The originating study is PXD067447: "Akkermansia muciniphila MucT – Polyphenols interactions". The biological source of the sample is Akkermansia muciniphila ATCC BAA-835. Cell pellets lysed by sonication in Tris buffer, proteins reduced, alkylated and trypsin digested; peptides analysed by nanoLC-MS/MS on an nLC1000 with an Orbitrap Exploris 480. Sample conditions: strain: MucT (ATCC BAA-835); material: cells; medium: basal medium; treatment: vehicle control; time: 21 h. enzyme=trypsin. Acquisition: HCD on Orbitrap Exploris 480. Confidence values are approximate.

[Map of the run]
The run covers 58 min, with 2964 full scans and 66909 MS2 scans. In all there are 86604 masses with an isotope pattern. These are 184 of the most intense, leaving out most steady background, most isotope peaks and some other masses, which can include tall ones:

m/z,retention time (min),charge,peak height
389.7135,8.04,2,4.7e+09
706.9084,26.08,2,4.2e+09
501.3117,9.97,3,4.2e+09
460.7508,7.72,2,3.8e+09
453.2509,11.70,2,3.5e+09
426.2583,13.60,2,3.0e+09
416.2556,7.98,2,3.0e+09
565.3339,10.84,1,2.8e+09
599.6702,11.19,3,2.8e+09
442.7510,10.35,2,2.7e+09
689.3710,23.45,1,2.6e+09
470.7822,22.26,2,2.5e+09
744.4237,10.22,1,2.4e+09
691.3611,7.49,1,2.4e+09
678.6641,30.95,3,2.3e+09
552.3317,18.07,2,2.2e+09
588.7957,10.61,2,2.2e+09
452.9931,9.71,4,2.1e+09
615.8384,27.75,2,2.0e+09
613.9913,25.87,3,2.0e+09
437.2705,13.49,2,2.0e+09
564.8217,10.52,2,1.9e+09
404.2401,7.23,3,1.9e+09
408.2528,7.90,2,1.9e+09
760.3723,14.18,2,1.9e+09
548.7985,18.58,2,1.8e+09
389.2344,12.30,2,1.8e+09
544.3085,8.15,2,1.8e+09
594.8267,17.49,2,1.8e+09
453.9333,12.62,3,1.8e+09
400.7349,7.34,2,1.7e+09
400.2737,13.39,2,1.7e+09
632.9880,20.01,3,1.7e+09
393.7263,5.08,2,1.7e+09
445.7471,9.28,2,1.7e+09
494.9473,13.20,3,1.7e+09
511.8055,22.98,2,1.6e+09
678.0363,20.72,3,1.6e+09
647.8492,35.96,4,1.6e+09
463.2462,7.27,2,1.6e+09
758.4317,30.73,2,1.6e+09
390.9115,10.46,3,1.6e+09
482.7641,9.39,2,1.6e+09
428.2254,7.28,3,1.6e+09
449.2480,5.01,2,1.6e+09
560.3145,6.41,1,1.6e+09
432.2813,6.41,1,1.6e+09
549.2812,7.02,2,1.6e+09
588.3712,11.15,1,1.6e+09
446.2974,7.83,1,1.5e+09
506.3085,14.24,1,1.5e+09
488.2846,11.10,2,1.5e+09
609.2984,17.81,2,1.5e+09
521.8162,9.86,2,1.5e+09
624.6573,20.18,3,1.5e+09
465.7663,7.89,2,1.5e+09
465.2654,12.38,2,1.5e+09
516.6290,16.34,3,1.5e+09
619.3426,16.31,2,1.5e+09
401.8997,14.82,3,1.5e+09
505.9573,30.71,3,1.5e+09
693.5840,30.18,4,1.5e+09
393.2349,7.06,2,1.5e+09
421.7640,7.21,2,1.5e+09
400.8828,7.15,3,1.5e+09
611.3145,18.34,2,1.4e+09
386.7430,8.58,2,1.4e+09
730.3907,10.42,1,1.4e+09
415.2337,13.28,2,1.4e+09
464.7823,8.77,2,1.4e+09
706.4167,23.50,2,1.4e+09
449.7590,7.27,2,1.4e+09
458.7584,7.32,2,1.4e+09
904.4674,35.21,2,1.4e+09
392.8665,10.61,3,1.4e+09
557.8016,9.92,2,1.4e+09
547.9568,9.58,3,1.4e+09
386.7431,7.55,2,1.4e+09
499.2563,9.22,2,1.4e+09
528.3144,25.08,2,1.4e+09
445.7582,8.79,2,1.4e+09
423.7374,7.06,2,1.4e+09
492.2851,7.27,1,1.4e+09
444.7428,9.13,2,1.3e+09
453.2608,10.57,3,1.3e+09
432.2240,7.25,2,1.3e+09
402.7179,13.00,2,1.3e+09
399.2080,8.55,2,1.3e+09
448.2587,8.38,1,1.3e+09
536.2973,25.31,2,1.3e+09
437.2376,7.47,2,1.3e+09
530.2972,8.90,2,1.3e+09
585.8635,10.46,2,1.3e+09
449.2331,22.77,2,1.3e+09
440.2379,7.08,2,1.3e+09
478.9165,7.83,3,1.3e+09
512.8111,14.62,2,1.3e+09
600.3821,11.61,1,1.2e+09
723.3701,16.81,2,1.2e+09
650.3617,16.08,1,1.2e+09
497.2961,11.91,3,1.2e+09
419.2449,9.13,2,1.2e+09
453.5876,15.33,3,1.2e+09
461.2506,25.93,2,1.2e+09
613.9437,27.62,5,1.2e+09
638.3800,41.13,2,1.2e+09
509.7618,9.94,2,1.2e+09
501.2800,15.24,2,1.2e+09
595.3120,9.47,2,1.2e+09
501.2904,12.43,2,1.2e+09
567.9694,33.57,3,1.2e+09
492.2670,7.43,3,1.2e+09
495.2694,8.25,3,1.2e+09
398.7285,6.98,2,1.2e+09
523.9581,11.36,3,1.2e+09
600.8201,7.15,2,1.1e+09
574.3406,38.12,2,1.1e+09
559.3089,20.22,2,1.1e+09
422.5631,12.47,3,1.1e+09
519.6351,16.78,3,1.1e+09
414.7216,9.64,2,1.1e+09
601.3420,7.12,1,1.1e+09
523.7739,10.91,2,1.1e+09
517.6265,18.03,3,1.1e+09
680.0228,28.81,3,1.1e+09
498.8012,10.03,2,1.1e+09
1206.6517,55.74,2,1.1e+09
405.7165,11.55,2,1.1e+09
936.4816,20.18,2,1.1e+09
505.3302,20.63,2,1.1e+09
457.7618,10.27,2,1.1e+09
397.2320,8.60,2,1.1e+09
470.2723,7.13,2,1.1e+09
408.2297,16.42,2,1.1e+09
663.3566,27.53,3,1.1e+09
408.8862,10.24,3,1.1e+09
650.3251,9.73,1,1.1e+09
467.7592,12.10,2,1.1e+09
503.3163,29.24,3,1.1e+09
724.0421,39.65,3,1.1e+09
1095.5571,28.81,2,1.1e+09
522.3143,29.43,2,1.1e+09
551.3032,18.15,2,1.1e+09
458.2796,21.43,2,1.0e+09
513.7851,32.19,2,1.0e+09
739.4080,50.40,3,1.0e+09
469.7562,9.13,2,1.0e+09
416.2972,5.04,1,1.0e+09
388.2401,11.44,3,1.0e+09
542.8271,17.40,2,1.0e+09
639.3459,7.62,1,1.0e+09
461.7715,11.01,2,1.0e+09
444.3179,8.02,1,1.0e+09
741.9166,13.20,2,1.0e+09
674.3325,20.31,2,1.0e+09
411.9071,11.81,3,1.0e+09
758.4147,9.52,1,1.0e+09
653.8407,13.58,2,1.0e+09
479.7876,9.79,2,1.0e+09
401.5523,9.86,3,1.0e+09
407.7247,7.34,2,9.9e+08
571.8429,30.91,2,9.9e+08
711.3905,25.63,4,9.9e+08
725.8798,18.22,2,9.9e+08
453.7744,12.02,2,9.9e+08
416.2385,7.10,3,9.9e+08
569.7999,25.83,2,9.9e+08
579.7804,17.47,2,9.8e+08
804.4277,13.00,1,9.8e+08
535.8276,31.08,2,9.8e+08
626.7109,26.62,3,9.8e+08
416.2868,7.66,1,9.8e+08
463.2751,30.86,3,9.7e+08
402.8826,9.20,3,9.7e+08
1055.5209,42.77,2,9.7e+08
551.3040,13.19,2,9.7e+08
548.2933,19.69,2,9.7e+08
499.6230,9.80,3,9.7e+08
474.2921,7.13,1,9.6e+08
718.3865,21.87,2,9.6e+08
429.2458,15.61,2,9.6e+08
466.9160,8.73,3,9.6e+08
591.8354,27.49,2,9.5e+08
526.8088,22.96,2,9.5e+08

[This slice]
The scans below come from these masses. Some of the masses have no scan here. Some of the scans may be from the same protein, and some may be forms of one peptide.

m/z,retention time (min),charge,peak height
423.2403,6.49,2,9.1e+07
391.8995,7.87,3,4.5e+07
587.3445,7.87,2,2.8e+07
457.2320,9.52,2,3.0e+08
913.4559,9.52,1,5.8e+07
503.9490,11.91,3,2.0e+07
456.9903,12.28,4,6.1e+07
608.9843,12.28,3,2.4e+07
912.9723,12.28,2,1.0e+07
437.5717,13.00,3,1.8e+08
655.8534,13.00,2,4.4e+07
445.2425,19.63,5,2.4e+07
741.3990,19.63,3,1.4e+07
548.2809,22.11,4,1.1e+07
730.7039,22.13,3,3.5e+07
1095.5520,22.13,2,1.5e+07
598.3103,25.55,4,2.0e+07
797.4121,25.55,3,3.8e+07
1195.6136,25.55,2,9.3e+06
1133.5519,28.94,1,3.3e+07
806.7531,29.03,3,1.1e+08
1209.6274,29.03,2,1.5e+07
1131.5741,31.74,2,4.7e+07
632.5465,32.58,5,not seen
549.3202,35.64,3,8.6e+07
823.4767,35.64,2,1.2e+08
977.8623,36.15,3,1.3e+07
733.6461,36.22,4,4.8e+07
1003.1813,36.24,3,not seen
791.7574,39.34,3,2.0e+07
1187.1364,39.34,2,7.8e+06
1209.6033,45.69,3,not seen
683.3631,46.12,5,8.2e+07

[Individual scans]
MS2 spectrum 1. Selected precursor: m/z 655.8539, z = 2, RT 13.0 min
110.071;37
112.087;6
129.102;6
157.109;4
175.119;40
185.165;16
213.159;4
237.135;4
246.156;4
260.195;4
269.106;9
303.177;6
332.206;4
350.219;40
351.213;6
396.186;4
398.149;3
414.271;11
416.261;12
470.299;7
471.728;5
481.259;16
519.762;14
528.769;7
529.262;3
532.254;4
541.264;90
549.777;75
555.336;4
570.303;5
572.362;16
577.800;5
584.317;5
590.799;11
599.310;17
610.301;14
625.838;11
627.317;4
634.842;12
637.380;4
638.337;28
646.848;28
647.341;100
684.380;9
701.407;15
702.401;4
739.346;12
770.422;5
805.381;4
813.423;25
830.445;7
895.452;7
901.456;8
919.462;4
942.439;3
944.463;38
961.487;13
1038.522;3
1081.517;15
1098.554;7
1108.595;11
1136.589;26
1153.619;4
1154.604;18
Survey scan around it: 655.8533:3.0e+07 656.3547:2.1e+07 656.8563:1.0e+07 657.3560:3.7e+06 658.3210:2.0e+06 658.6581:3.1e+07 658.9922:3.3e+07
Assignments: y1 +R = 175.119, y2 +A = 246.156, y3 +G = 303.177, y4 +L = 416.261, y5 +R = 572.362, y6 +E = 701.407, y7 +E = 830.445, y8 +M = 961.487, y9 +H = 1098.554, y9++ = 549.777, y10++ +V = 599.310, b2 +LV = 213.159, b3 +H = 350.219, b4 +M = 481.259, b5 +E = 610.301, b6 +E = 739.346, b7 +R = 895.452, b10 +LGA = 1136.589, y1-H2O = 157.109, y5-NH3 = 555.336, y6-NH3 = 684.380, y7-NH3 = 813.423, y8-NH3 = 944.463, y9-NH3 = 1081.517, y9-NH3++ = 541.264, y10-NH3++ = 590.799, b3-H2O = 332.206, a2 = 185.165, a10 = 1108.595, prec-H2O++ = 646.848, prec-NH3++ = 647.341, int. VH = 237.135, int. HM = 269.106, int. HME = 398.149, H immonium = 110.071, R-NH3 immonium = 112.087
Peptide call: LVHMEERLGAR (confidence 99%)

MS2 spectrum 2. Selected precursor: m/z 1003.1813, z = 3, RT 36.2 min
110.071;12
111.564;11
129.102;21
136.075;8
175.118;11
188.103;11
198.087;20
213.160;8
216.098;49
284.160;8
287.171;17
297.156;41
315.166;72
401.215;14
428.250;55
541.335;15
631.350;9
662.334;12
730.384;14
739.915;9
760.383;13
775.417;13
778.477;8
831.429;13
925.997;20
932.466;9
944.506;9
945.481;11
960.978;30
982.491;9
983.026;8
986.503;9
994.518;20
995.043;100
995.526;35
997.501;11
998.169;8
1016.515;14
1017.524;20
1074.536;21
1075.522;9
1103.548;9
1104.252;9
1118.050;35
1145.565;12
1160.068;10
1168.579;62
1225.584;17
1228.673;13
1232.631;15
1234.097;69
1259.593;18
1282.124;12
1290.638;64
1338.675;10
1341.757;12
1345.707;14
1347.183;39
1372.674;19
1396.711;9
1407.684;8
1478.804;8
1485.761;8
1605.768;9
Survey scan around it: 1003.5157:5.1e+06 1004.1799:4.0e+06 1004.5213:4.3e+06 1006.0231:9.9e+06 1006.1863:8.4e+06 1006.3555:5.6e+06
Assignments: y5 = 631.350, y6 +E = 760.383, y7 +A = 831.429, y8 +N = 945.481, y9 +A = 1016.515, y10 +E = 1145.565, y11 +N = 1259.593, y12 +L = 1372.674, y13 +I = 1485.761, y16++ +SQY = 932.466, y17++ +G = 960.978, y18++ +I = 1017.524, y19++ +N = 1074.536, y20++ +S = 1118.050, y21++ +T = 1168.579, y22++ +M = 1234.097, y23++ +I = 1290.638, y24++ +I = 1347.183, y25++ +V = 1396.711, b2 +NT = 216.098, b3 +V = 315.166, b4 +I = 428.250, b5 +I = 541.335, y1-H2O = 129.102, y21-NH3++ = 1160.068, y22-NH3++ = 1225.584, y23-NH3++ = 1282.124, y24-NH3++ = 1338.675, b2-H2O = 198.087, b3-H2O = 297.156, a2 = 188.103, a3 = 287.171, prec-NH3+++ = 997.501, int. VI = 213.160, Y immonium = 136.075
Peptide call: NTVIIMTSNIGSQYILNEANAEQREAK (confidence 99%)
Probable co-eluting peptide: LAQFEASRLTDLPICMAK, 2+, precursor 1004.03. Ions: y6 = 662.334, y7 = 775.417, b11 = 1232.631, b12 = 1345.707

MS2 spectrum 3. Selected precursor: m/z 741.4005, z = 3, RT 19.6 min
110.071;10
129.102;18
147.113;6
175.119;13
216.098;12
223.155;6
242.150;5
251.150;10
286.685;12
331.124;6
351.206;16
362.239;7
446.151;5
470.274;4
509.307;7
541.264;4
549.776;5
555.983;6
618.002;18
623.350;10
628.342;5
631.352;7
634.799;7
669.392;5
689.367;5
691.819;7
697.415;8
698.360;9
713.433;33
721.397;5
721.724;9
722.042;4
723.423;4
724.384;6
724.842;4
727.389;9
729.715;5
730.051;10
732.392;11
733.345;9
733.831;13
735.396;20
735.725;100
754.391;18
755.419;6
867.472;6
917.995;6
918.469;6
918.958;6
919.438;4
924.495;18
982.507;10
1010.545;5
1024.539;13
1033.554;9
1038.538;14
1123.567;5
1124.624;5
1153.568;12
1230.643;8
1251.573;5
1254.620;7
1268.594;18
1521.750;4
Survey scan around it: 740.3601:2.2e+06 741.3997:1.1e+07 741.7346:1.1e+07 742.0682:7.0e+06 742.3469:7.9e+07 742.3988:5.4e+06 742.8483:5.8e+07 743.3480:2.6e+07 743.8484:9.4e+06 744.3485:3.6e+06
Assignments: y1 +R = 175.119, y5++ = 286.685, y6++ +E = 351.206, y9++ +HME = 549.776, y13++ = 755.419, y16+++ +GER = 618.002, b2 +LQ = 242.150, b11++ = 631.352, b18++ = 1024.539, y9-NH3++ = 541.264, y16-NH3++ = 917.995, y17-NH3++ = 982.507, prec-H2O+++ = 735.396, prec-NH3+++ = 735.725, H immonium = 110.071
Peptide call: LQEGERAKLVHMEERLGAR (confidence 90%)
Probable co-eluting peptide: TNDDNGLMNFSKK, 2+, precursor 742.35. Ions: y1 = 147.113, b2 = 216.098, b3 = 331.124, y3 = 362.239, b4 = 446.151, y4 = 509.307, y5 = 623.350, y6 = 754.391, y7 = 867.472, y8 = 924.495, y9 = 1038.538, y10 = 1153.568, y11 = 1268.594

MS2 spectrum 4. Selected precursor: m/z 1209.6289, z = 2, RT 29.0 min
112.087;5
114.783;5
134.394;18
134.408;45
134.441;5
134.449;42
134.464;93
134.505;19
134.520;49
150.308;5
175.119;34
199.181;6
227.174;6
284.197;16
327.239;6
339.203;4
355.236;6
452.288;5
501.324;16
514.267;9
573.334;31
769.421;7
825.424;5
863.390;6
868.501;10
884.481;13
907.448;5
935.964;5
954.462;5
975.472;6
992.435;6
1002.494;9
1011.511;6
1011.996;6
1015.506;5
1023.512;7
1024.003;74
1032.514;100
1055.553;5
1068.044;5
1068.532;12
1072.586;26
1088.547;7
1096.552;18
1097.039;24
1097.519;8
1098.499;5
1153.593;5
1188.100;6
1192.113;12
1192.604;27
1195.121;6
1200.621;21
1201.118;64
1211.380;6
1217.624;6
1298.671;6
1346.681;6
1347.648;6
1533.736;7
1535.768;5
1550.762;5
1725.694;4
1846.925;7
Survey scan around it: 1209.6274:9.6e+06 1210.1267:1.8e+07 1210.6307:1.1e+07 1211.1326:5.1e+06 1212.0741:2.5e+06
Assignments: y1 +R = 175.119, y4 +AVR = 501.324, y10 = 1072.586, y14 = 1550.762, y15++ +V = 825.424, y19++ = 1032.514, y20++ +A = 1068.044, y21++ +G = 1096.552, b2 +LI = 227.174, b3 +G = 284.197, b4 +A = 355.236, b5 +P = 452.288, b8 +PGY = 769.421, b9 +V = 868.501, b12 +GYE = 1217.624, b13 +E = 1346.681, y10-NH3 = 1055.553, y14-NH3 = 1533.736, y18-NH3++ = 975.472, y19-H2O++ = 1023.512, y19-NH3++ = 1024.003, a2 = 199.181, a4 = 327.239, prec-H2O++ = 1200.621, prec-NH3++ = 1201.118, int. IGAP = 339.203, int. PPGYV = 514.267, R-NH3 immonium = 112.087
Peptide call: LIGAPPGYVGYEEGGQLSEAVRR (confidence 90%)

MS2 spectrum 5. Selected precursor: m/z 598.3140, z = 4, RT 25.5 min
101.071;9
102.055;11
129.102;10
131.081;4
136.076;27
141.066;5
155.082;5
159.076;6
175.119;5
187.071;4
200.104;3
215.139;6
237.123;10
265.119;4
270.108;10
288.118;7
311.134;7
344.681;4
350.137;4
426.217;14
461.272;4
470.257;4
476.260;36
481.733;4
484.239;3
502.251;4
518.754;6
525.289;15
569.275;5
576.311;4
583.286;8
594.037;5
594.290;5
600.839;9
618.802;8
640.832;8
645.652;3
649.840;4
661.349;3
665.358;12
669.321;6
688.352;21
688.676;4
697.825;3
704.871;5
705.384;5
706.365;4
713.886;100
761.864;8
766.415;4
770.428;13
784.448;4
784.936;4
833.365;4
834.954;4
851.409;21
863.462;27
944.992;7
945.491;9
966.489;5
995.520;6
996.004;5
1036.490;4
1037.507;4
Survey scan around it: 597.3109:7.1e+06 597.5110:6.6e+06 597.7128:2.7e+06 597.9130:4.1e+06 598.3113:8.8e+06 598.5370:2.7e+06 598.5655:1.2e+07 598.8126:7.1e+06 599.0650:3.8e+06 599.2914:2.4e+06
Assignments: y4 = 461.272, y6 +AE = 661.349, y11++ = 600.839, y12++ +E = 665.358, y13++ +P = 713.886, y13+++ = 476.260, y14++ +L = 770.428, y15++ +E = 834.954, y16++ +G = 863.462, y17++ +Y = 944.992, y18++ +T = 995.520, b2 +AS = 159.076, b3 +E = 288.118, b5 +IT = 502.251, y1-H2O = 129.102, b2-H2O = 141.066, b3-H2O = 270.108, b5-H2O = 484.239, b8-H2O = 833.365, a2 = 131.081, int. GE = 187.071, int. AQ = 200.104, int. IT = 215.139, int. TY-CO = 237.123, int. TY = 265.119, int. YGE = 350.137, Q immonium = 101.071, E immonium = 102.055, Y immonium = 136.076, y17++ iso1 = 945.491
Peptide call: ASEITYGELPEAQRALAEGKEK (confidence 99%)

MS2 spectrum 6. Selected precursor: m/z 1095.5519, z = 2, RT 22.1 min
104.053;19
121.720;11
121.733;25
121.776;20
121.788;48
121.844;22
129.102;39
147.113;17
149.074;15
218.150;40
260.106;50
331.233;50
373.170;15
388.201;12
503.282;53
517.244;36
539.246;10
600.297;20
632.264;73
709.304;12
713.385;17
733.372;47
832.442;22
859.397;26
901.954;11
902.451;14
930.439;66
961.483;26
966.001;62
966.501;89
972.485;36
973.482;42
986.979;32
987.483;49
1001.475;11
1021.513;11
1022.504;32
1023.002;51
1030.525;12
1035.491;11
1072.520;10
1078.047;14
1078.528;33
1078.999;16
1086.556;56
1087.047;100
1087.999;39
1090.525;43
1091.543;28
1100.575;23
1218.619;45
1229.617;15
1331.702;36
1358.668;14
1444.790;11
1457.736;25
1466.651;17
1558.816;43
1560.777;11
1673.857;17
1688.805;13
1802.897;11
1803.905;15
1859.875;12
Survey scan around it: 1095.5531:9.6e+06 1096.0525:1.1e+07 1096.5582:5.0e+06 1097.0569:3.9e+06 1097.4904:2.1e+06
Assignments: y1 +K = 147.113, y2 +A = 218.150, y3 +I = 331.233, y5 +GD = 503.282, y7 +TE = 733.372, y8 +V = 832.442, y9 +E = 961.483, y10 +E = 1090.525, y11 +K = 1218.619, y12 +L = 1331.702, y13 +L = 1444.790, y16 +DGG = 1673.857, y17 +E = 1802.897, y17++ = 901.954, y18++ +K = 966.001, b2 +MQ = 260.106, b3 +K = 388.201, b4 +E = 517.244, b5 +D = 632.264, b8 +GGL = 859.397, b9 +L = 972.485, b10 +K = 1100.575, b11 +E = 1229.617, b12 +E = 1358.668, b13 +V = 1457.736, b17 = 1859.875, b17++ = 930.439, b18++ +I = 986.979, b19++ +A = 1022.504, y1-H2O = 129.102, y10-H2O = 1072.520, y19-NH3++ = 1021.513, int. KED = 373.170, M immonium = 104.053, y17++ iso1 = 902.451, y18++ iso1 = 966.501, b9 iso1 = 973.482, b18++ iso1 = 987.483, b19++ iso1 = 1023.002, y17 iso1 = 1803.905
Peptide call: MQKEDGGLLKEEVTEGDIAK (confidence 99%)

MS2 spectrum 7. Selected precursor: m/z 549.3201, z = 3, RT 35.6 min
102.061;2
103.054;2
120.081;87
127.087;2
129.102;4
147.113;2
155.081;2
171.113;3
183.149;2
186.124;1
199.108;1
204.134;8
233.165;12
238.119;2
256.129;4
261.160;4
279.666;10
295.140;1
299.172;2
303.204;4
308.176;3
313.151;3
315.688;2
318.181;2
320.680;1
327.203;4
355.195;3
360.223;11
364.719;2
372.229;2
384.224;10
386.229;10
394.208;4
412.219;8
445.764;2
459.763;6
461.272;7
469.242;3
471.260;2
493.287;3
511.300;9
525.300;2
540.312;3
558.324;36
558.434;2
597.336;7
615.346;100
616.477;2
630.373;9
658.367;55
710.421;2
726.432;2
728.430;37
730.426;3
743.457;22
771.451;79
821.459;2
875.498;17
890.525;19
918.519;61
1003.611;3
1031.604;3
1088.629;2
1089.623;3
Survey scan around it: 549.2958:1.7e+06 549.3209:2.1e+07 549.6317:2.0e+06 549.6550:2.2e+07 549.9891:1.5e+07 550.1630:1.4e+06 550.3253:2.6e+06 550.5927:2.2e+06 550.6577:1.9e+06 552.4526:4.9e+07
Assignments: y1 +K = 147.113, y2 +G = 204.134, y3 +V = 303.204, y4 +G = 360.223, y5 +T = 461.272, y6 +P = 558.324, y6++ = 279.666, y7 +G = 615.346, y7++ = 308.176, y8 +L = 728.430, y8++ = 364.719, y9 +F = 875.498, b5 = 511.300, b6 +F = 658.367, b7 +L = 771.451, b7++ = 386.229, b8 +F = 918.519, b8++ = 459.763, b9 +L = 1031.604, b10 +G = 1088.629, y1-H2O = 129.102, y2-H2O = 186.124, y6-H2O = 540.312, y7-H2O = 597.336, y7-H2O++ = 299.172, y8-H2O = 710.421, b5-H2O = 493.287, b6-H2O++ = 320.680, a6 = 630.373, a7 = 743.457, a8 = 890.525, a9 = 1003.611, int. GP-CO = 127.087, int. GP = 155.081, int. IG = 171.113, int. PT = 199.108, int. FL-CO = 233.165, int. GPT-H2O = 238.119, int. GPT = 256.129, int. FL = 261.160, int. GPTG = 313.151, int. FLG = 318.181, int. PIGS = 355.195, int. PTGVG = 412.219, F immonium = 120.081, b10 iso1 = 1089.623
Peptide call: RPIGSFLFLGPTGVGK (confidence 99%)

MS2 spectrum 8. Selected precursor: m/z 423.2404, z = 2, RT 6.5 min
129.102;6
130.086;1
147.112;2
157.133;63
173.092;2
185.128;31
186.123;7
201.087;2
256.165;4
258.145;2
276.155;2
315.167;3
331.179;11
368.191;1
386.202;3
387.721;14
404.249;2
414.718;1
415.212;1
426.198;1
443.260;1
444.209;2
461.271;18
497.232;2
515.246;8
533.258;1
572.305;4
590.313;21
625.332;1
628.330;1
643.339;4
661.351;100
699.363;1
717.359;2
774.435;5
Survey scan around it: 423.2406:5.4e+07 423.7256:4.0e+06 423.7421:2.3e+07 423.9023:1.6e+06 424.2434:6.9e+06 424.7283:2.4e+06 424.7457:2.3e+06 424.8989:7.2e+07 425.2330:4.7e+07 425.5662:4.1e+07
Assignments: y1 +K = 147.112, y2 +E = 276.155, y3 +K = 404.249, y4 +G = 461.271, y5 +E = 590.313, y6 +A = 661.351, y6++ = 331.179, y7 +L = 774.435, y7++ = 387.721, b2 +AL = 185.128, b3 +A = 256.165, b7 = 699.363, y1-H2O = 129.102, y1-NH3 = 130.086, y2-H2O = 258.145, y4-H2O = 443.260, y5-H2O = 572.305, y6-H2O = 643.339, a2 = 157.133, int. AE-CO = 173.092, int. GK = 186.123, int. AE = 201.087, int. EGK = 315.167, int. AEGK = 386.202, int. EGKE = 444.209
Peptide call: ALAEGKEK (confidence 99%)

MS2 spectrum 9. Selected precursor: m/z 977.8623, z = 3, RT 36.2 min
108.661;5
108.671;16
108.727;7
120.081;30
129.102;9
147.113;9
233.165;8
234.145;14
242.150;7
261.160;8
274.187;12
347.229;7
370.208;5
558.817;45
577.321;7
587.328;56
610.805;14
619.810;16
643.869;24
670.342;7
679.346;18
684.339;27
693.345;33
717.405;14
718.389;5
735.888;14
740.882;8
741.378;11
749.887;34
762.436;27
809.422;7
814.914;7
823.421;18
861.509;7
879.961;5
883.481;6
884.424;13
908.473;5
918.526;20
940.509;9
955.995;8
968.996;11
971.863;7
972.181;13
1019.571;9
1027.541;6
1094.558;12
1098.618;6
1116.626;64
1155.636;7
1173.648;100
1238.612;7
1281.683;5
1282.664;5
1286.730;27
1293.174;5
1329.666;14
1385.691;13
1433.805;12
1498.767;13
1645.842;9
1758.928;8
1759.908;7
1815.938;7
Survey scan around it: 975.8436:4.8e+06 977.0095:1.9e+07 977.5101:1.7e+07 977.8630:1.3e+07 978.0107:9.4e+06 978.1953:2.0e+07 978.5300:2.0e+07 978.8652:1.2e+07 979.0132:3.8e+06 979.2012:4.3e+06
Assignments: y1 +K = 147.113, y2 +S = 234.145, y3 +L = 347.229, y5 +TE = 577.321, y7 +GK = 762.436, y8 +V = 861.509, y9 +G = 918.526, y10 +T = 1019.571, y11 +P = 1116.626, y11++ = 558.817, y12 +G = 1173.648, y12++ = 587.328, y13 +L = 1286.730, y13++ = 643.869, y14 +F = 1433.805, y14++ = 717.405, y24++ = 1281.683, b3 +AGL = 242.150, b4 +Q = 370.208, b8 = 884.424, b10 +PI = 1094.558, b12 +GS = 1238.612, b12++ = 619.810, b13 +F = 1385.691, b13++ = 693.345, b14 +L = 1498.767, b14++ = 749.887, b15 +F = 1645.842, b15++ = 823.421, b16 +L = 1758.928, b16++ = 879.961, b17 +G = 1815.938, b17++ = 908.473, b25++ = 1293.174, y1-H2O = 129.102, y11-H2O = 1098.618, y12-H2O = 1155.636, b12-H2O++ = 610.805, b13-H2O++ = 684.339, b14-H2O++ = 740.882, b14-NH3++ = 741.378, b15-NH3++ = 814.914, prec-H2O+++ = 971.863, prec-NH3+++ = 972.181, int. FL-CO = 233.165, int. FL = 261.160, F immonium = 120.081
Peptide call: AGLQDENRPIGSFLFLGPTGVGKTELSK (confidence 99%)

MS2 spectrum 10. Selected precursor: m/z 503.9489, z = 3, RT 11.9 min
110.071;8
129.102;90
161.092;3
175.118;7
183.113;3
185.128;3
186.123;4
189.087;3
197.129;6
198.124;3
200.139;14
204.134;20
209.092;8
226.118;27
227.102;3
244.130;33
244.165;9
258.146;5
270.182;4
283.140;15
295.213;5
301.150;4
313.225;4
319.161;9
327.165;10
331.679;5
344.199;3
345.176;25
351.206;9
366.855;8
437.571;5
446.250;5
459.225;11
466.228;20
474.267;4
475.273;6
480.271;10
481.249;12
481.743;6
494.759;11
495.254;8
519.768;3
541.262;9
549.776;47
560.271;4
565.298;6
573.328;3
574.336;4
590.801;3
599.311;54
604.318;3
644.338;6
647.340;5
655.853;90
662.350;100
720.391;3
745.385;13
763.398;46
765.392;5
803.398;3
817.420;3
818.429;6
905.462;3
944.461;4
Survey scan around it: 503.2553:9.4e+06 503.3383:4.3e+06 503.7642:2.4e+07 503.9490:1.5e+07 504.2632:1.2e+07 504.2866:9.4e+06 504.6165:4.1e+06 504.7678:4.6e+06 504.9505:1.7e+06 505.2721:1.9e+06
Compared with scan 1, the neutral mass is about 199.13 Da heavier. Recurring here: scan 1's y1, y9++ and y10++.
Assignments: y1 +R = 175.118, y6++ = 351.206, y8++ +ME = 481.249, y9++ +H = 549.776, y10++ +V = 599.311, y11++ +L = 655.853, y11+++ = 437.571, y12+++ +K = 480.271, b2 +AK = 200.139, b3 +L = 313.225, y8-NH3 = 944.461, y9-NH3++ = 541.262, y10-NH3++ = 590.801, y11-NH3++ = 647.340, b2-NH3 = 183.113, b3-H2O = 295.213, H immonium = 110.071
Peptide call: AKLVHMEERLGAR (confidence 99%)
Probable co-eluting peptide: DKTPVFDGK, 2+, precursor 503.76. Ions: y2 = 204.134, b2 = 244.130, y3 = 319.161, b3 = 345.176, y4 = 466.228, y5 = 565.298, y6 = 662.350, y7 = 763.398, b7 = 803.398

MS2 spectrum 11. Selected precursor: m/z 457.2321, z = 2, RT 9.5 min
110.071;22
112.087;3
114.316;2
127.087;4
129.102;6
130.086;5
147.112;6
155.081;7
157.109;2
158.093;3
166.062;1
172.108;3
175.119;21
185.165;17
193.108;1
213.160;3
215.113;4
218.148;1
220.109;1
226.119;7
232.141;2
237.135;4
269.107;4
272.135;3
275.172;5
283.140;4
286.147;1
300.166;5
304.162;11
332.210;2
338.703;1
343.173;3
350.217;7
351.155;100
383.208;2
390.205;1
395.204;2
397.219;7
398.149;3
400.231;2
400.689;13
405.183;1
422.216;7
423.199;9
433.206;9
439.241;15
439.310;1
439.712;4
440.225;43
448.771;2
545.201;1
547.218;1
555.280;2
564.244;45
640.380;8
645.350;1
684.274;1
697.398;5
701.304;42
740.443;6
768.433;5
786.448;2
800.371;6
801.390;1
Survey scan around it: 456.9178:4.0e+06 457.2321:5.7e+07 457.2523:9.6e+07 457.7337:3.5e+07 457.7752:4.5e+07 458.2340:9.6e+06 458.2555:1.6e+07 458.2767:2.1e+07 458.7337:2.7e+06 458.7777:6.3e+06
Compared with scan 1, this peptide measures about 397.24 Da lighter. Shared peaks include that scan's b2, b3 and y1. Moved by the same mass, divided by the ion's charge: that scan's y6 to 304.162 (y2 here), y7 to 433.206 (y3 here), y8 to 564.244 (y4 here), y9 to 701.304 (y5 here), y9++ to 351.155 (y5++ here).
Assignments: y1 +R = 175.119, y2 +E = 304.162, y3 +E = 433.206, y4 +M = 564.244, y5 +H = 701.304, y5++ = 351.155, y6 +V = 800.371, y6++ = 400.689, b2 +LV = 213.160, b3 +H = 350.217, y1-H2O = 157.109, y1-NH3 = 158.093, y2-H2O = 286.147, y4-NH3 = 547.218, y5-NH3 = 684.274, b3-H2O = 332.210, a2 = 185.165, int. VH = 237.135, int. HM = 269.107, int. HME = 398.149, H immonium = 110.071, R-NH3 immonium = 112.087
Peptide call: LVHMEER (confidence 99%)
Probable co-eluting peptide: LRAAIDGAK, 2+, precursor 457.77. Ions: y1 = 147.112, y2 = 218.148, y3 = 275.172, b6 = 640.380, b7 = 697.398, b8 = 768.433

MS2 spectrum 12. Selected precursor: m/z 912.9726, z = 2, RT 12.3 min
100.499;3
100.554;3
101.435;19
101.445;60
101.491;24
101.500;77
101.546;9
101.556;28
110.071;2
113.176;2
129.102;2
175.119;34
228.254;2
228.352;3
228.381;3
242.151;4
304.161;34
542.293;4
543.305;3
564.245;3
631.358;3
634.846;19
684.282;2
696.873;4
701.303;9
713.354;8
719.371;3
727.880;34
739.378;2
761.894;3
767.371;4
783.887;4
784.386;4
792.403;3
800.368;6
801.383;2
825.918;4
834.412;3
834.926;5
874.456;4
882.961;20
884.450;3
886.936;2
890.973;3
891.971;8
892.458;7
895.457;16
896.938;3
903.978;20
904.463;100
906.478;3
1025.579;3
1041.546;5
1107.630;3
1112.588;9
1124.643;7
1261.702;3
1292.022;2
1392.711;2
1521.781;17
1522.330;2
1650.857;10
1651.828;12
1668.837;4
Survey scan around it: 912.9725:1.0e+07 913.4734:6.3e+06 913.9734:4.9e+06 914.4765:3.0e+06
Compared with scan 3, this peptide measures about 397.25 Da lighter. Recurring here: that scan's b2, b11++ and y1. Shifted by that mass, divided by the ion's charge: scan 3's b18++ to 825.918 (b14++ here).
Assignments: y1 +R = 175.119, y2 +E = 304.161, y4 +ME = 564.245, y5 +H = 701.303, y6 +V = 800.368, y8 +KL = 1041.546, y9 +A = 1112.588, y10++ +R = 634.846, y12++ +GE = 727.880, y13++ +E = 792.403, b2 +LQ = 242.151, b6 = 713.354, b7 +A = 784.386, b9 +KL = 1025.579, b10 +V = 1124.643, b11 +H = 1261.702, b11++ = 631.358, b12++ +M = 696.873, b13 +E = 1521.781, b14++ +E = 825.918, y5-NH3 = 684.282, y12-NH3++ = 719.371, y13-NH3++ = 783.887, b7-NH3 = 767.371, b8-NH3 = 895.457, prec-NH3++ = 904.463, H immonium = 110.071
Peptide call: LQEGERAKLVHMEER (confidence 99%)

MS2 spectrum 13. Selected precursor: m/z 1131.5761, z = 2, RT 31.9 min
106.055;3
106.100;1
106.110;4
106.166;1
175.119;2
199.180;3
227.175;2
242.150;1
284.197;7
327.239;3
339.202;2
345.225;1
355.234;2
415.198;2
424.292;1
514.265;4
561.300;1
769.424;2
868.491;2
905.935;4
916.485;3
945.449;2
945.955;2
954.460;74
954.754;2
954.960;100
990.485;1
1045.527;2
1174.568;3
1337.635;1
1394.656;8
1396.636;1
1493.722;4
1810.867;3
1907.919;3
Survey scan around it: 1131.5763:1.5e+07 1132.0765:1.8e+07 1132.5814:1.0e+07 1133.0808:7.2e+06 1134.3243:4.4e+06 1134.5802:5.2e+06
Compared with scan 4, this peptide measures about 156.11 Da lighter. Shared peaks include that scan's b2, b3, b4, b8, b9 and y1. Moved by the same mass, divided by the ion's charge: that scan's y4 to 345.225 (y3 here), y10 to 916.485 (y9 here), y14 to 1394.656 (y13 here), y19++ to 954.460 (y18++ here).
Assignments: y1 +R = 175.119, y3 +AV = 345.225, y5 +SE = 561.300, y9 = 916.485, y10 +E = 1045.527, y11 +E = 1174.568, y12 +Y = 1337.635, y13 +G = 1394.656, y14 +V = 1493.722, y17 +PGY = 1810.867, y17++ = 905.935, y18 +P = 1907.919, y18++ = 954.460, b2 +LI = 227.175, b3 +G = 284.197, b4 +A = 355.234, b8 = 769.424, b9 +V = 868.491, y18-H2O++ = 945.449, y18-NH3++ = 945.955, a2 = 199.180, a4 = 327.239, int. QL = 242.150, int. IGAP = 339.202, int. PPGY = 415.198, int. PPGYV = 514.265, y18++ iso1 = 954.960
Peptide call: LIGAPPGYVGYEEGGQLSEAVR (confidence 99%)

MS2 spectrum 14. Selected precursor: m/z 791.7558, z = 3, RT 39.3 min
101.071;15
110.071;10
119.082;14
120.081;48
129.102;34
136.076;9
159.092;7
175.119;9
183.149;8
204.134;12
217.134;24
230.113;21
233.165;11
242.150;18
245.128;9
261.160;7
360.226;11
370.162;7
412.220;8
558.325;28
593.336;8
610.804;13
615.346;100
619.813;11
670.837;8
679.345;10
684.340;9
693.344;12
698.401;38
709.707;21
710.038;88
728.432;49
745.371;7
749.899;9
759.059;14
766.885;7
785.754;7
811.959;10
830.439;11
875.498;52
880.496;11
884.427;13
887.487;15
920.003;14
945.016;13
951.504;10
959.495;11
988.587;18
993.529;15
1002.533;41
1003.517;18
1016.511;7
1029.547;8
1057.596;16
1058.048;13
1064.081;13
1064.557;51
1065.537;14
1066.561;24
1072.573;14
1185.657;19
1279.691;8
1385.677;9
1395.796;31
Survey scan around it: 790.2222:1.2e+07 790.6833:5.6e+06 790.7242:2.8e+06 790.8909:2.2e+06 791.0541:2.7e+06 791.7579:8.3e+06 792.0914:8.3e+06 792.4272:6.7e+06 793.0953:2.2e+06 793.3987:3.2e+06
Compared with scan 9, this peptide measures about 558.32 Da lighter. Shared peaks include that scan's b3, b8, b12++, b13 and b13++. Moved by the same mass, divided by the ion's charge: that scan's y14 to 875.498 (y9 here), y24++ to 1002.533 (y19++ here).
Assignments: y2 +GK = 204.134, y4 +GV = 360.226, y6 +PT = 558.325, y7 +G = 615.346, y8 +L = 728.432, y9 +F = 875.498, y10 +L = 988.587, y13 +GSF = 1279.691, y17++ = 880.496, y18++ +E = 945.016, y19++ +D = 1002.533, y20++ +Q = 1066.561, b3 +AGL = 242.150, b8 = 884.427, b12++ = 619.813, b13 +F = 1385.677, b13++ = 693.344, y1-H2O = 129.102, y19-H2O++ = 993.529, y20-NH3++ = 1058.048, b12-H2O++ = 610.804, b13-H2O++ = 684.340, a2 = 101.071, prec-H2O+++ = 785.754, int. FL-CO = 233.165, int. FL = 261.160, int. PTGVG = 412.220, F immonium = 120.081
Peptide call: AGLQDENRPIGSFLFLGPTGVGK (confidence 99%)

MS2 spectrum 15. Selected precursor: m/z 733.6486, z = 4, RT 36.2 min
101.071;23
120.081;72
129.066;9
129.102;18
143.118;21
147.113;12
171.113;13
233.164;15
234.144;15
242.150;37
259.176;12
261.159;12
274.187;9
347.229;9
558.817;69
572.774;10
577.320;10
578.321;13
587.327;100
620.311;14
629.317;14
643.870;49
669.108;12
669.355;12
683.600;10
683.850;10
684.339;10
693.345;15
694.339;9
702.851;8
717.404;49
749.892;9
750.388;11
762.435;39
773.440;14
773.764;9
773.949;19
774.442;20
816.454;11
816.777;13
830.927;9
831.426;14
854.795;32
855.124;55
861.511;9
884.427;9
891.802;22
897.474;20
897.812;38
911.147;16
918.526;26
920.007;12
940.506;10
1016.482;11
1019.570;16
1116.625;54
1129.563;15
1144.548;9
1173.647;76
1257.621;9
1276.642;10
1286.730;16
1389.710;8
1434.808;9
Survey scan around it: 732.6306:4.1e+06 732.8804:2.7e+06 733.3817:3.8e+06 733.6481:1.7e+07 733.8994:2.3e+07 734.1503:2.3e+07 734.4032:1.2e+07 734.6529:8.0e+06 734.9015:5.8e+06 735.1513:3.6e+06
Same neutral mass as scan 9, in a different charge state and at about the same time. Recurring here: scan 9's y10, y11, y11++, y12, y12++, y13, y13++ and y14++.
Assignments: y1 +K = 147.113, y2 +S = 234.144, y3 +L = 347.229, y5 +TE = 577.320, y7 +GK = 762.435, y8 +V = 861.511, y9 +G = 918.526, y10 +T = 1019.570, y11 +P = 1116.625, y11++ = 558.817, y12 +G = 1173.647, y12++ = 587.327, y13 +L = 1286.730, y13++ = 643.870, y14++ +F = 717.404, y15++ +L = 773.949, y22+++ = 773.440, y23+++ +E = 816.454, y24+++ +D = 854.795, y25+++ +Q = 897.474, b2 +AG = 129.066, b3 +L = 242.150, b8 = 884.427, b13++ = 693.345, b14++ +L = 749.892, y1-H2O = 129.102, y12-H2O++ = 578.321, b13-H2O++ = 684.339, a2 = 101.071, int. GL-CO = 143.118, int. GL = 171.113, int. FL-CO = 233.164, int. FL = 261.159, F immonium = 120.081, b14++ iso1 = 750.388, y24+++ iso1 = 855.124, y25+++ iso1 = 897.812
Peptide call: AGLQDENRPIGSFLFLGPTGVGKTELSK (confidence 99%)

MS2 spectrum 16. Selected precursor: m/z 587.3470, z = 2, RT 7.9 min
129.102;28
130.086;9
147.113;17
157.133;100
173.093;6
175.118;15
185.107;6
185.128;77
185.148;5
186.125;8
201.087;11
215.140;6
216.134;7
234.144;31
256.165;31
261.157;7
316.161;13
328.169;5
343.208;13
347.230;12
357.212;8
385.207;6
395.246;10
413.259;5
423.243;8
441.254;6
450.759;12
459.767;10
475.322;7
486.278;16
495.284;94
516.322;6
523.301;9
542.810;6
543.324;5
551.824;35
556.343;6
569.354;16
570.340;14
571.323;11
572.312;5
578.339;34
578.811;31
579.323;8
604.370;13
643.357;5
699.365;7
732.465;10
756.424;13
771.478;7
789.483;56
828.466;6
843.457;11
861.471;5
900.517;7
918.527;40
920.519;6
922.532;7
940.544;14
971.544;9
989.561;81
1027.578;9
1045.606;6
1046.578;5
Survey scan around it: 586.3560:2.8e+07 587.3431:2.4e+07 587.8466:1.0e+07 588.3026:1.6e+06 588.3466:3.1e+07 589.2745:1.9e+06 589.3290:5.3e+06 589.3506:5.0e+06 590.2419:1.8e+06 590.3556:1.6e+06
Relative to scan 8, the neutral mass is about 328.21 Da heavier. Recurring here: that scan's b2, b3, b7 and y1. Shifted by that mass: that scan's y2 to 604.370 (y5 here), y3 to 732.465 (y6 here), y4 to 789.483 (y7 here), y5 to 918.527 (y8 here), y6 to 989.561 (y9 here).
Assignments: y1 +K = 147.113, y2 +S = 234.144, y3 +L = 347.230, y4 +K = 475.322, y5 +E = 604.370, y6 +K = 732.465, y7 +G = 789.483, y7++ = 395.246, y8 +E = 918.527, y8++ = 459.767, y9 +A = 989.561, y9++ = 495.284, y10++ +L = 551.824, b2 +AL = 185.128, b3 +A = 256.165, b4 +E = 385.207, b7 +GKE = 699.365, b9 +KL = 940.544, b10 +S = 1027.578, y1-H2O = 129.102, y1-NH3 = 130.086, y2-H2O = 216.134, y7-H2O = 771.478, y8-H2O = 900.517, y8-H2O++ = 450.759, y9-H2O = 971.544, y9-H2O++ = 486.278, b9-H2O = 922.532, a2 = 157.133, a4 = 357.212, prec-H2O++ = 578.339, int. AE-CO = 173.093, int. GK = 186.125, int. AE = 201.087
Peptide call: ALAEGKEKLSK (confidence 99%)

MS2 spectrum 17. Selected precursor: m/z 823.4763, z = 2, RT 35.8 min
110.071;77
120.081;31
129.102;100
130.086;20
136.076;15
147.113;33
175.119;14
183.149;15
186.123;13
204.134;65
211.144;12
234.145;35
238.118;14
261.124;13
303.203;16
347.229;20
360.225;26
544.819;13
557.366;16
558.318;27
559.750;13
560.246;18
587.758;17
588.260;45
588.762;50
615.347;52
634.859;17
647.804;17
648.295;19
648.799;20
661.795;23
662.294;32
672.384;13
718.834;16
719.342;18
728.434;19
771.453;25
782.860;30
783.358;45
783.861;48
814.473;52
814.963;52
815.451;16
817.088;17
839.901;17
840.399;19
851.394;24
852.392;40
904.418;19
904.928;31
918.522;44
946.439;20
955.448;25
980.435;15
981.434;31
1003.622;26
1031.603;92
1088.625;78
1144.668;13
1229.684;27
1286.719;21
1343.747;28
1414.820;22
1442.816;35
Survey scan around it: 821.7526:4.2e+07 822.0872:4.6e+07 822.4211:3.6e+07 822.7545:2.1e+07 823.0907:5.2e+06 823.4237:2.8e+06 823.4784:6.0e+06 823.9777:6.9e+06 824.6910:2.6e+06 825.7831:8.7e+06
The same neutral mass as scan 7, at another charge and at about the same time. Shared peaks include scan 7's b9, b10, y1, y2, y3, y4, y7 and y8.
Assignments: y1 +K = 147.113, y2 +G = 204.134, y3 +V = 303.203, y4 +G = 360.225, y7 +GPT = 615.347, y8 +L = 728.434, b7 = 771.453, b8 +F = 918.522, b9 +L = 1031.603, b10 +G = 1088.625, b10++ = 544.819, b12 +PT = 1286.719, b13 +G = 1343.747, b13++ = 672.384, b14 +V = 1442.816, y1-H2O = 129.102, y1-NH3 = 130.086, y2-H2O = 186.123, b12-H2O++ = 634.859, a14 = 1414.820, prec-H2O++ = 814.473, prec-NH3++ = 814.963, int. PI-CO = 183.149, int. PI = 211.144, F immonium = 120.081
Peptide call: RPIGSFLFLGPTGVGK (confidence 99%)

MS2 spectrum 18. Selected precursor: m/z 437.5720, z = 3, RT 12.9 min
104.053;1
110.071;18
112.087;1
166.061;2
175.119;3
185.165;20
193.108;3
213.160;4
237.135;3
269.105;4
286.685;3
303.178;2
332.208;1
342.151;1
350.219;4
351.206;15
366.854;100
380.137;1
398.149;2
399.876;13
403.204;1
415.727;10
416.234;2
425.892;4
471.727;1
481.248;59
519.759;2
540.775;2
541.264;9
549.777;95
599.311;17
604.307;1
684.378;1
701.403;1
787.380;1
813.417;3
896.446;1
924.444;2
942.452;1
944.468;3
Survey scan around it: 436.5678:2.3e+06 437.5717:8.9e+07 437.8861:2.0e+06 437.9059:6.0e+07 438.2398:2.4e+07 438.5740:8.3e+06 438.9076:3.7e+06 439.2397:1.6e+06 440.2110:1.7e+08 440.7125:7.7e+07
Same neutral mass as scan 1, in a different charge state and at about the same time. Shared peaks include that scan's b2, b3, y1, y3, y6, y9++ and y10++.
Assignments: y1 +R = 175.119, y3 +GA = 303.178, y5++ +RL = 286.685, y6 +E = 701.403, y6++ = 351.206, y7++ +E = 415.727, y8++ +M = 481.248, y9++ +H = 549.777, y9+++ = 366.854, y10++ +V = 599.311, y10+++ = 399.876, b2 +LV = 213.160, b3 +H = 350.219, y6-NH3 = 684.378, y7-NH3 = 813.417, y8-NH3 = 944.468, y9-H2O++ = 540.775, y9-NH3++ = 541.264, b3-H2O = 332.208, a2 = 185.165, int. VH = 237.135, int. HM = 269.105, int. HME-H2O = 380.137, int. HME = 398.149, M immonium = 104.053, H immonium = 110.071, R-NH3 immonium = 112.087
Peptide call: LVHMEERLGAR (confidence 99%)

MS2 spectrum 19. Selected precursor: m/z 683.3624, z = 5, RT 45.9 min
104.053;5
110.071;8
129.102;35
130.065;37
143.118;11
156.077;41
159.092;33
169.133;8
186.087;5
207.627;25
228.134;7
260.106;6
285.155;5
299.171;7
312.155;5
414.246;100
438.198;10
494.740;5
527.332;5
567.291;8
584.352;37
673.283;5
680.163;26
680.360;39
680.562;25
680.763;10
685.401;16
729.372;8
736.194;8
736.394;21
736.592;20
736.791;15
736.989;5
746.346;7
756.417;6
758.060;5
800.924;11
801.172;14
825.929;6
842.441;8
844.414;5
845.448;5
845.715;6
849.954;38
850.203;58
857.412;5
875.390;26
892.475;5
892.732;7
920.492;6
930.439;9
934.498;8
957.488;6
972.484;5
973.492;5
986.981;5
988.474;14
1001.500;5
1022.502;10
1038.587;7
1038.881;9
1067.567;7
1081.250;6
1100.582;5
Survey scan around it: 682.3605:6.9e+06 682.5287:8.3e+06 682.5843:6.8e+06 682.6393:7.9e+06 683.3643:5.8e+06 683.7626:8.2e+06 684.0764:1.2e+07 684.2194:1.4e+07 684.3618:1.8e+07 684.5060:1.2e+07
Against scan 6, the neutral mass is about 1222.69 Da heavier. Shared peaks include scan 6's b2, b9, b10, b17++, b18++ and b19++.
Assignments: y4 = 414.246, y4++ = 207.627, y5 +I = 527.332, y6 +G = 584.352, y7 +T = 685.401, b2 +MQ = 260.106, b9 = 972.484, b10 +K = 1100.582, b13++ +EEV = 729.372, b15++ +TE = 844.414, b17++ +GD = 930.439, b18++ +I = 986.981, b19++ +A = 1022.502, int. GGL = 228.134, M immonium = 104.053, W immonium = 159.092, b9 iso1 = 973.492
Peptide call: MQKEDGGLLKEEVTEGDIAKVVATWTGIPAAR (confidence 90%)

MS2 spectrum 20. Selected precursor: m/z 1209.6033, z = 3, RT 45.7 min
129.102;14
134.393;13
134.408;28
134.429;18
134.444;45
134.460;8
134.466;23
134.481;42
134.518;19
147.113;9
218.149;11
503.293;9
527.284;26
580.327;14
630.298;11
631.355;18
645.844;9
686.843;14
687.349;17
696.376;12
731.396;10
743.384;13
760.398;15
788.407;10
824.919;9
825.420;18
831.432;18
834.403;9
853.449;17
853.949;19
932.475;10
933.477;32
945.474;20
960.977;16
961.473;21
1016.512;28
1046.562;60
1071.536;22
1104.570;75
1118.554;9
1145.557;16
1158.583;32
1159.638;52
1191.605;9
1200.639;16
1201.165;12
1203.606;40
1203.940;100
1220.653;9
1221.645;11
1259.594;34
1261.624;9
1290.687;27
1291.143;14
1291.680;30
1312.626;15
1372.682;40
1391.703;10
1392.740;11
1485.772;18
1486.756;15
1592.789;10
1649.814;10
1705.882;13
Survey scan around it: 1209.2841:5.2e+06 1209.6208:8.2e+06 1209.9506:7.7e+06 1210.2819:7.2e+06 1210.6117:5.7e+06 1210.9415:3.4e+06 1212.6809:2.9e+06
Against scan 2, this peptide measures about 619.27 Da heavier. Recurring here: that scan's y6, y7, y8, y9, y10, y11, y12 and y13.
Assignments: y1 +K = 147.113, y2 +A = 218.149, y4 +RE = 503.293, y5 +Q = 631.355, y6 +E = 760.398, y7 +A = 831.432, y8 +N = 945.474, y9 +A = 1016.512, y10 +E = 1145.557, y11 +N = 1259.594, y11++ = 630.298, y12 +L = 1372.682, y12++ = 686.843, y13 +I = 1485.772, y13++ = 743.384, y14++ +Y = 824.919, y17++ +GSQ[+0.9840] = 961.473, y20++ +SNI = 1118.554, y23++ +IMT = 1291.143, b7 = 834.403, b8 +V = 933.477, b9 +I = 1046.562, b10 +I = 1159.638, b10++ = 580.327, b11 +M = 1290.687, b11++ = 645.844, b12++ +T = 696.376, b14 +SN = 1592.789, b15 +I = 1705.882, b15++ = 853.449, b19++ = 1071.536, y1-H2O = 129.102, b14-NH3++ = 788.407, prec-H2O+++ = 1203.606, prec-NH3+++ = 1203.940, y12++ iso1 = 687.349, b15++ iso1 = 853.949, b11 iso1 = 1291.680
Peptide call: TVDFRNTVIIMTSNIGSQ[+0.9840]YILNEANAEQREAK (confidence 60%) / TVDFRNTVIIMTSN[+0.9840]IGSQYILNEANAEQREAK (confidence 15%)

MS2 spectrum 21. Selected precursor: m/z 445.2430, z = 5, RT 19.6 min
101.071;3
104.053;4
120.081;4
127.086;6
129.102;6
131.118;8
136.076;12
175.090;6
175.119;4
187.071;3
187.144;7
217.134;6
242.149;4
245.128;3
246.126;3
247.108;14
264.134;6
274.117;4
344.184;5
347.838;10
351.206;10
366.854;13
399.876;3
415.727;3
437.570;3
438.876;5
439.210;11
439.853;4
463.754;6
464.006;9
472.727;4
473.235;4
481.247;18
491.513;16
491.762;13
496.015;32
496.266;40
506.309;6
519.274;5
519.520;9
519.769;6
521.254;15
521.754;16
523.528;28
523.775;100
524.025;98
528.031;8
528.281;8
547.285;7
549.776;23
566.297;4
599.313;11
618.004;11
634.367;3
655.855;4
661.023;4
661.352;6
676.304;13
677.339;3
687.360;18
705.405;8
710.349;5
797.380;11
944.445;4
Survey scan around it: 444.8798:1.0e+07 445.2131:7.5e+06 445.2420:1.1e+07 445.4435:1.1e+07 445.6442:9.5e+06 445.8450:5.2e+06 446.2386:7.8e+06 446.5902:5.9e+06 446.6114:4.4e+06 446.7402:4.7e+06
The same neutral mass as scan 3, in a different charge state and at about the same time. Shared peaks include scan 3's b2, y1, y6++, y9++ and y16+++.
Assignments: y1 +R = 175.119, y6++ = 351.206, y7++ +E = 415.727, y8++ +M = 481.247, y9++ +H = 549.776, y9+++ = 366.854, y10++ +V = 599.313, y10+++ = 399.876, y11++ +L = 655.855, y11+++ = 437.570, y16+++ = 618.004, y17+++ +E = 661.023, b2 +LQ = 242.149, Q immonium = 101.071, M immonium = 104.053, y17+++ iso1 = 661.352
Peptide call: LQEGERAKLVHMEERLGAR (confidence 99%)
Probable co-eluting peptide: QYPFSYEDRK, 3+, precursor 444.88. Ions: y4 = 547.285, y5 = 710.349, y6 = 797.380, y7 = 944.445

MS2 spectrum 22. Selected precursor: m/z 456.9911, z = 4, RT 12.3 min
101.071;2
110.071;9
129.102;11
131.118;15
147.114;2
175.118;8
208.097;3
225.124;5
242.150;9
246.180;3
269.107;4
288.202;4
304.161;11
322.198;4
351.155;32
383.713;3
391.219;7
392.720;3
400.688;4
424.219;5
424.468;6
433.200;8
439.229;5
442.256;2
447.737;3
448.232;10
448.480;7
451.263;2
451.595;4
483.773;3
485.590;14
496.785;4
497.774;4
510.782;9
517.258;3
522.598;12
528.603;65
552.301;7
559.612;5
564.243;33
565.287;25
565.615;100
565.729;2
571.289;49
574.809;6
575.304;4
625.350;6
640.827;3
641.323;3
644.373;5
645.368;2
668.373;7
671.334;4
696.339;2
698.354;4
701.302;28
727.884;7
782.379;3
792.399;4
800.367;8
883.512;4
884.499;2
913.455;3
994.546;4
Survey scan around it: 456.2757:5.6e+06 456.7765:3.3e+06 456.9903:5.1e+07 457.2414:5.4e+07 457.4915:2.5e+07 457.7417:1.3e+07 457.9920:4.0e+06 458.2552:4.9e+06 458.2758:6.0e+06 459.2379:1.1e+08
The same neutral mass as scan 12, in a different charge state and at about the same time. Shared peaks include scan 12's b2, y1, y2, y4, y5, y6, y12++ and y13++.
Assignments: y1 +R = 175.118, y2 +E = 304.161, y3 +E = 433.200, y4 +M = 564.243, y5 +H = 701.302, y5++ = 351.155, y6 +V = 800.367, y6++ = 400.688, y7 +L = 913.455, y12++ = 727.884, y12+++ = 485.590, y13++ +E = 792.399, y13+++ = 528.603, y14+++ +Q = 571.289, b2 +LQ = 242.150, y3-H2O++ = 208.097, b2-NH3 = 225.124, b8-NH3++ = 448.232, int. HM = 269.107, Q immonium = 101.071, H immonium = 110.071
Peptide call: LQEGERAKLVHMEER (confidence 99%)

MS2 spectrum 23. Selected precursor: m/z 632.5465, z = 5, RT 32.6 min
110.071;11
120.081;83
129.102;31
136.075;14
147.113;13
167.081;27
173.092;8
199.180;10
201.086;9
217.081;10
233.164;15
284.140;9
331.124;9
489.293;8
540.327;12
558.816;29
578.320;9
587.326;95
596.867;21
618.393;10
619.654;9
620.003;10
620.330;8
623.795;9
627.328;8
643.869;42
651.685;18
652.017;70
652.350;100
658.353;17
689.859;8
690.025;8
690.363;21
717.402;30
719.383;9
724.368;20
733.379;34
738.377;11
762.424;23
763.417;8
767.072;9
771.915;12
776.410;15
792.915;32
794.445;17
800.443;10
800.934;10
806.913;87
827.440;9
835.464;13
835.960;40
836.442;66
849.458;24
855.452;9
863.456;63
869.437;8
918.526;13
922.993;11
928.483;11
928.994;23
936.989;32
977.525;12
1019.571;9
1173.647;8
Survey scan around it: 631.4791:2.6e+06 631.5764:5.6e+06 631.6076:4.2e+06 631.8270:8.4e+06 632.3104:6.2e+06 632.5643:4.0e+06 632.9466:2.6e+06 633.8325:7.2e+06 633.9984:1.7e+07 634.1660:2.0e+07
Compared with scan 15, the neutral mass is about 227.13 Da heavier. Shared peaks include that scan's y1, y9, y10, y11++, y12, y12++, y13++ and y14++. Moved by the same mass, divided by the ion's charge: scan 15's b13++ to 806.913 (b15++ here), b14++ to 863.456 (b16++ here).
Assignments: y1 +K = 147.113, y9 = 918.526, y10 +T = 1019.571, y11++ +P = 558.816, y12 +G = 1173.647, y12++ = 587.326, y13++ +L = 643.869, y14++ +F = 717.402, b13++ = 689.859, b14++ +S = 733.379, b15++ +F = 806.913, b16++ +L = 863.456, b17++ +F = 936.989, y1-H2O = 129.102, y12-H2O++ = 578.320, b12-H2O++ = 652.350, b14-H2O++ = 724.368, b17-NH3++ = 928.483, F immonium = 120.081
Peptide call: ARAGLQDENRPIGSFLFLGPTGVGKTELSK (confidence 90%)

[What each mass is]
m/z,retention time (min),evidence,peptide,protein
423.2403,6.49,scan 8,ALAEGKEK,clpB
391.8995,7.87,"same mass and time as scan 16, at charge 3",ALAEGKEKLSK,clpB
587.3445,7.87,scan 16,ALAEGKEKLSK,clpB
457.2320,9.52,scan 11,LVHMEER,clpB
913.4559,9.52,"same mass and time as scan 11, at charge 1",LVHMEER,clpB
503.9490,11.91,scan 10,AKLVHMEERLGAR,clpB
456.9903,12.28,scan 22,LQEGERAKLVHMEER,clpB
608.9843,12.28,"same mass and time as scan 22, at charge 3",LQEGERAKLVHMEER,clpB
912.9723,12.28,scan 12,LQEGERAKLVHMEER,clpB
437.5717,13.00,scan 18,LVHMEERLGAR,clpB
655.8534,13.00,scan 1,LVHMEERLGAR,clpB
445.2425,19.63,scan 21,LQEGERAKLVHMEERLGAR,clpB
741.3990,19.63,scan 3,LQEGERAKLVHMEERLGAR,clpB
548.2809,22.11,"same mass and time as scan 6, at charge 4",MQKEDGGLLKEEVTEGDIAK,clpB
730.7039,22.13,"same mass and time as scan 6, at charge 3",MQKEDGGLLKEEVTEGDIAK,clpB
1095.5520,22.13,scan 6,MQKEDGGLLKEEVTEGDIAK,clpB
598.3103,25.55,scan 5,ASEITYGELPEAQRALAEGKEK,clpB
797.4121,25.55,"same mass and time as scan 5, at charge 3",ASEITYGELPEAQRALAEGKEK,clpB
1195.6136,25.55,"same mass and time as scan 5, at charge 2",ASEITYGELPEAQRALAEGKEK,clpB
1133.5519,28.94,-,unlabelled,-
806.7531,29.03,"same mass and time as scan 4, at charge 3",LIGAPPGYVGYEEGGQLSEAVRR,clpB
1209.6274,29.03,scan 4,LIGAPPGYVGYEEGGQLSEAVRR,clpB
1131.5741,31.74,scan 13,LIGAPPGYVGYEEGGQLSEAVR,clpB
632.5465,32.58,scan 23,ARAGLQDENRPIGSFLFLGPTGVGKTELSK,clpB
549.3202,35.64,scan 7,RPIGSFLFLGPTGVGK,clpB
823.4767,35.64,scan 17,RPIGSFLFLGPTGVGK,clpB
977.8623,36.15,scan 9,AGLQDENRPIGSFLFLGPTGVGKTELSK,clpB
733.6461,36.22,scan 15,AGLQDENRPIGSFLFLGPTGVGKTELSK,clpB
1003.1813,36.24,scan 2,NTVIIMTSNIGSQYILNEANAEQREAK,clpB
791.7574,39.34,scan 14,AGLQDENRPIGSFLFLGPTGVGK,clpB
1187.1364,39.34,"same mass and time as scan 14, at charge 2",AGLQDENRPIGSFLFLGPTGVGK,clpB
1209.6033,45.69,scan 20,TVDFRNTVIIMTSNIGSQ[+0.9840]YILNEANAEQREAK (uncertain),"clpB, if the peptide is right"
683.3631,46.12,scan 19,MQKEDGGLLKEEVTEGDIAKVVATWTGIPAAR,clpB

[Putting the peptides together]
- Scans 1, 2, 3, 4, 5, 6, 7, 8, 9, 10, 11, 12, 13, 14, 15, 16, 17, 18, 19, 21, 22 and 23: 17 peptides of Chaperone protein ClpB (clpB, B2UQD4). These scans cover residues 497-572, 590-619, 649-671 and 714-740 of its 860 residues. Scan 20 may belong here too.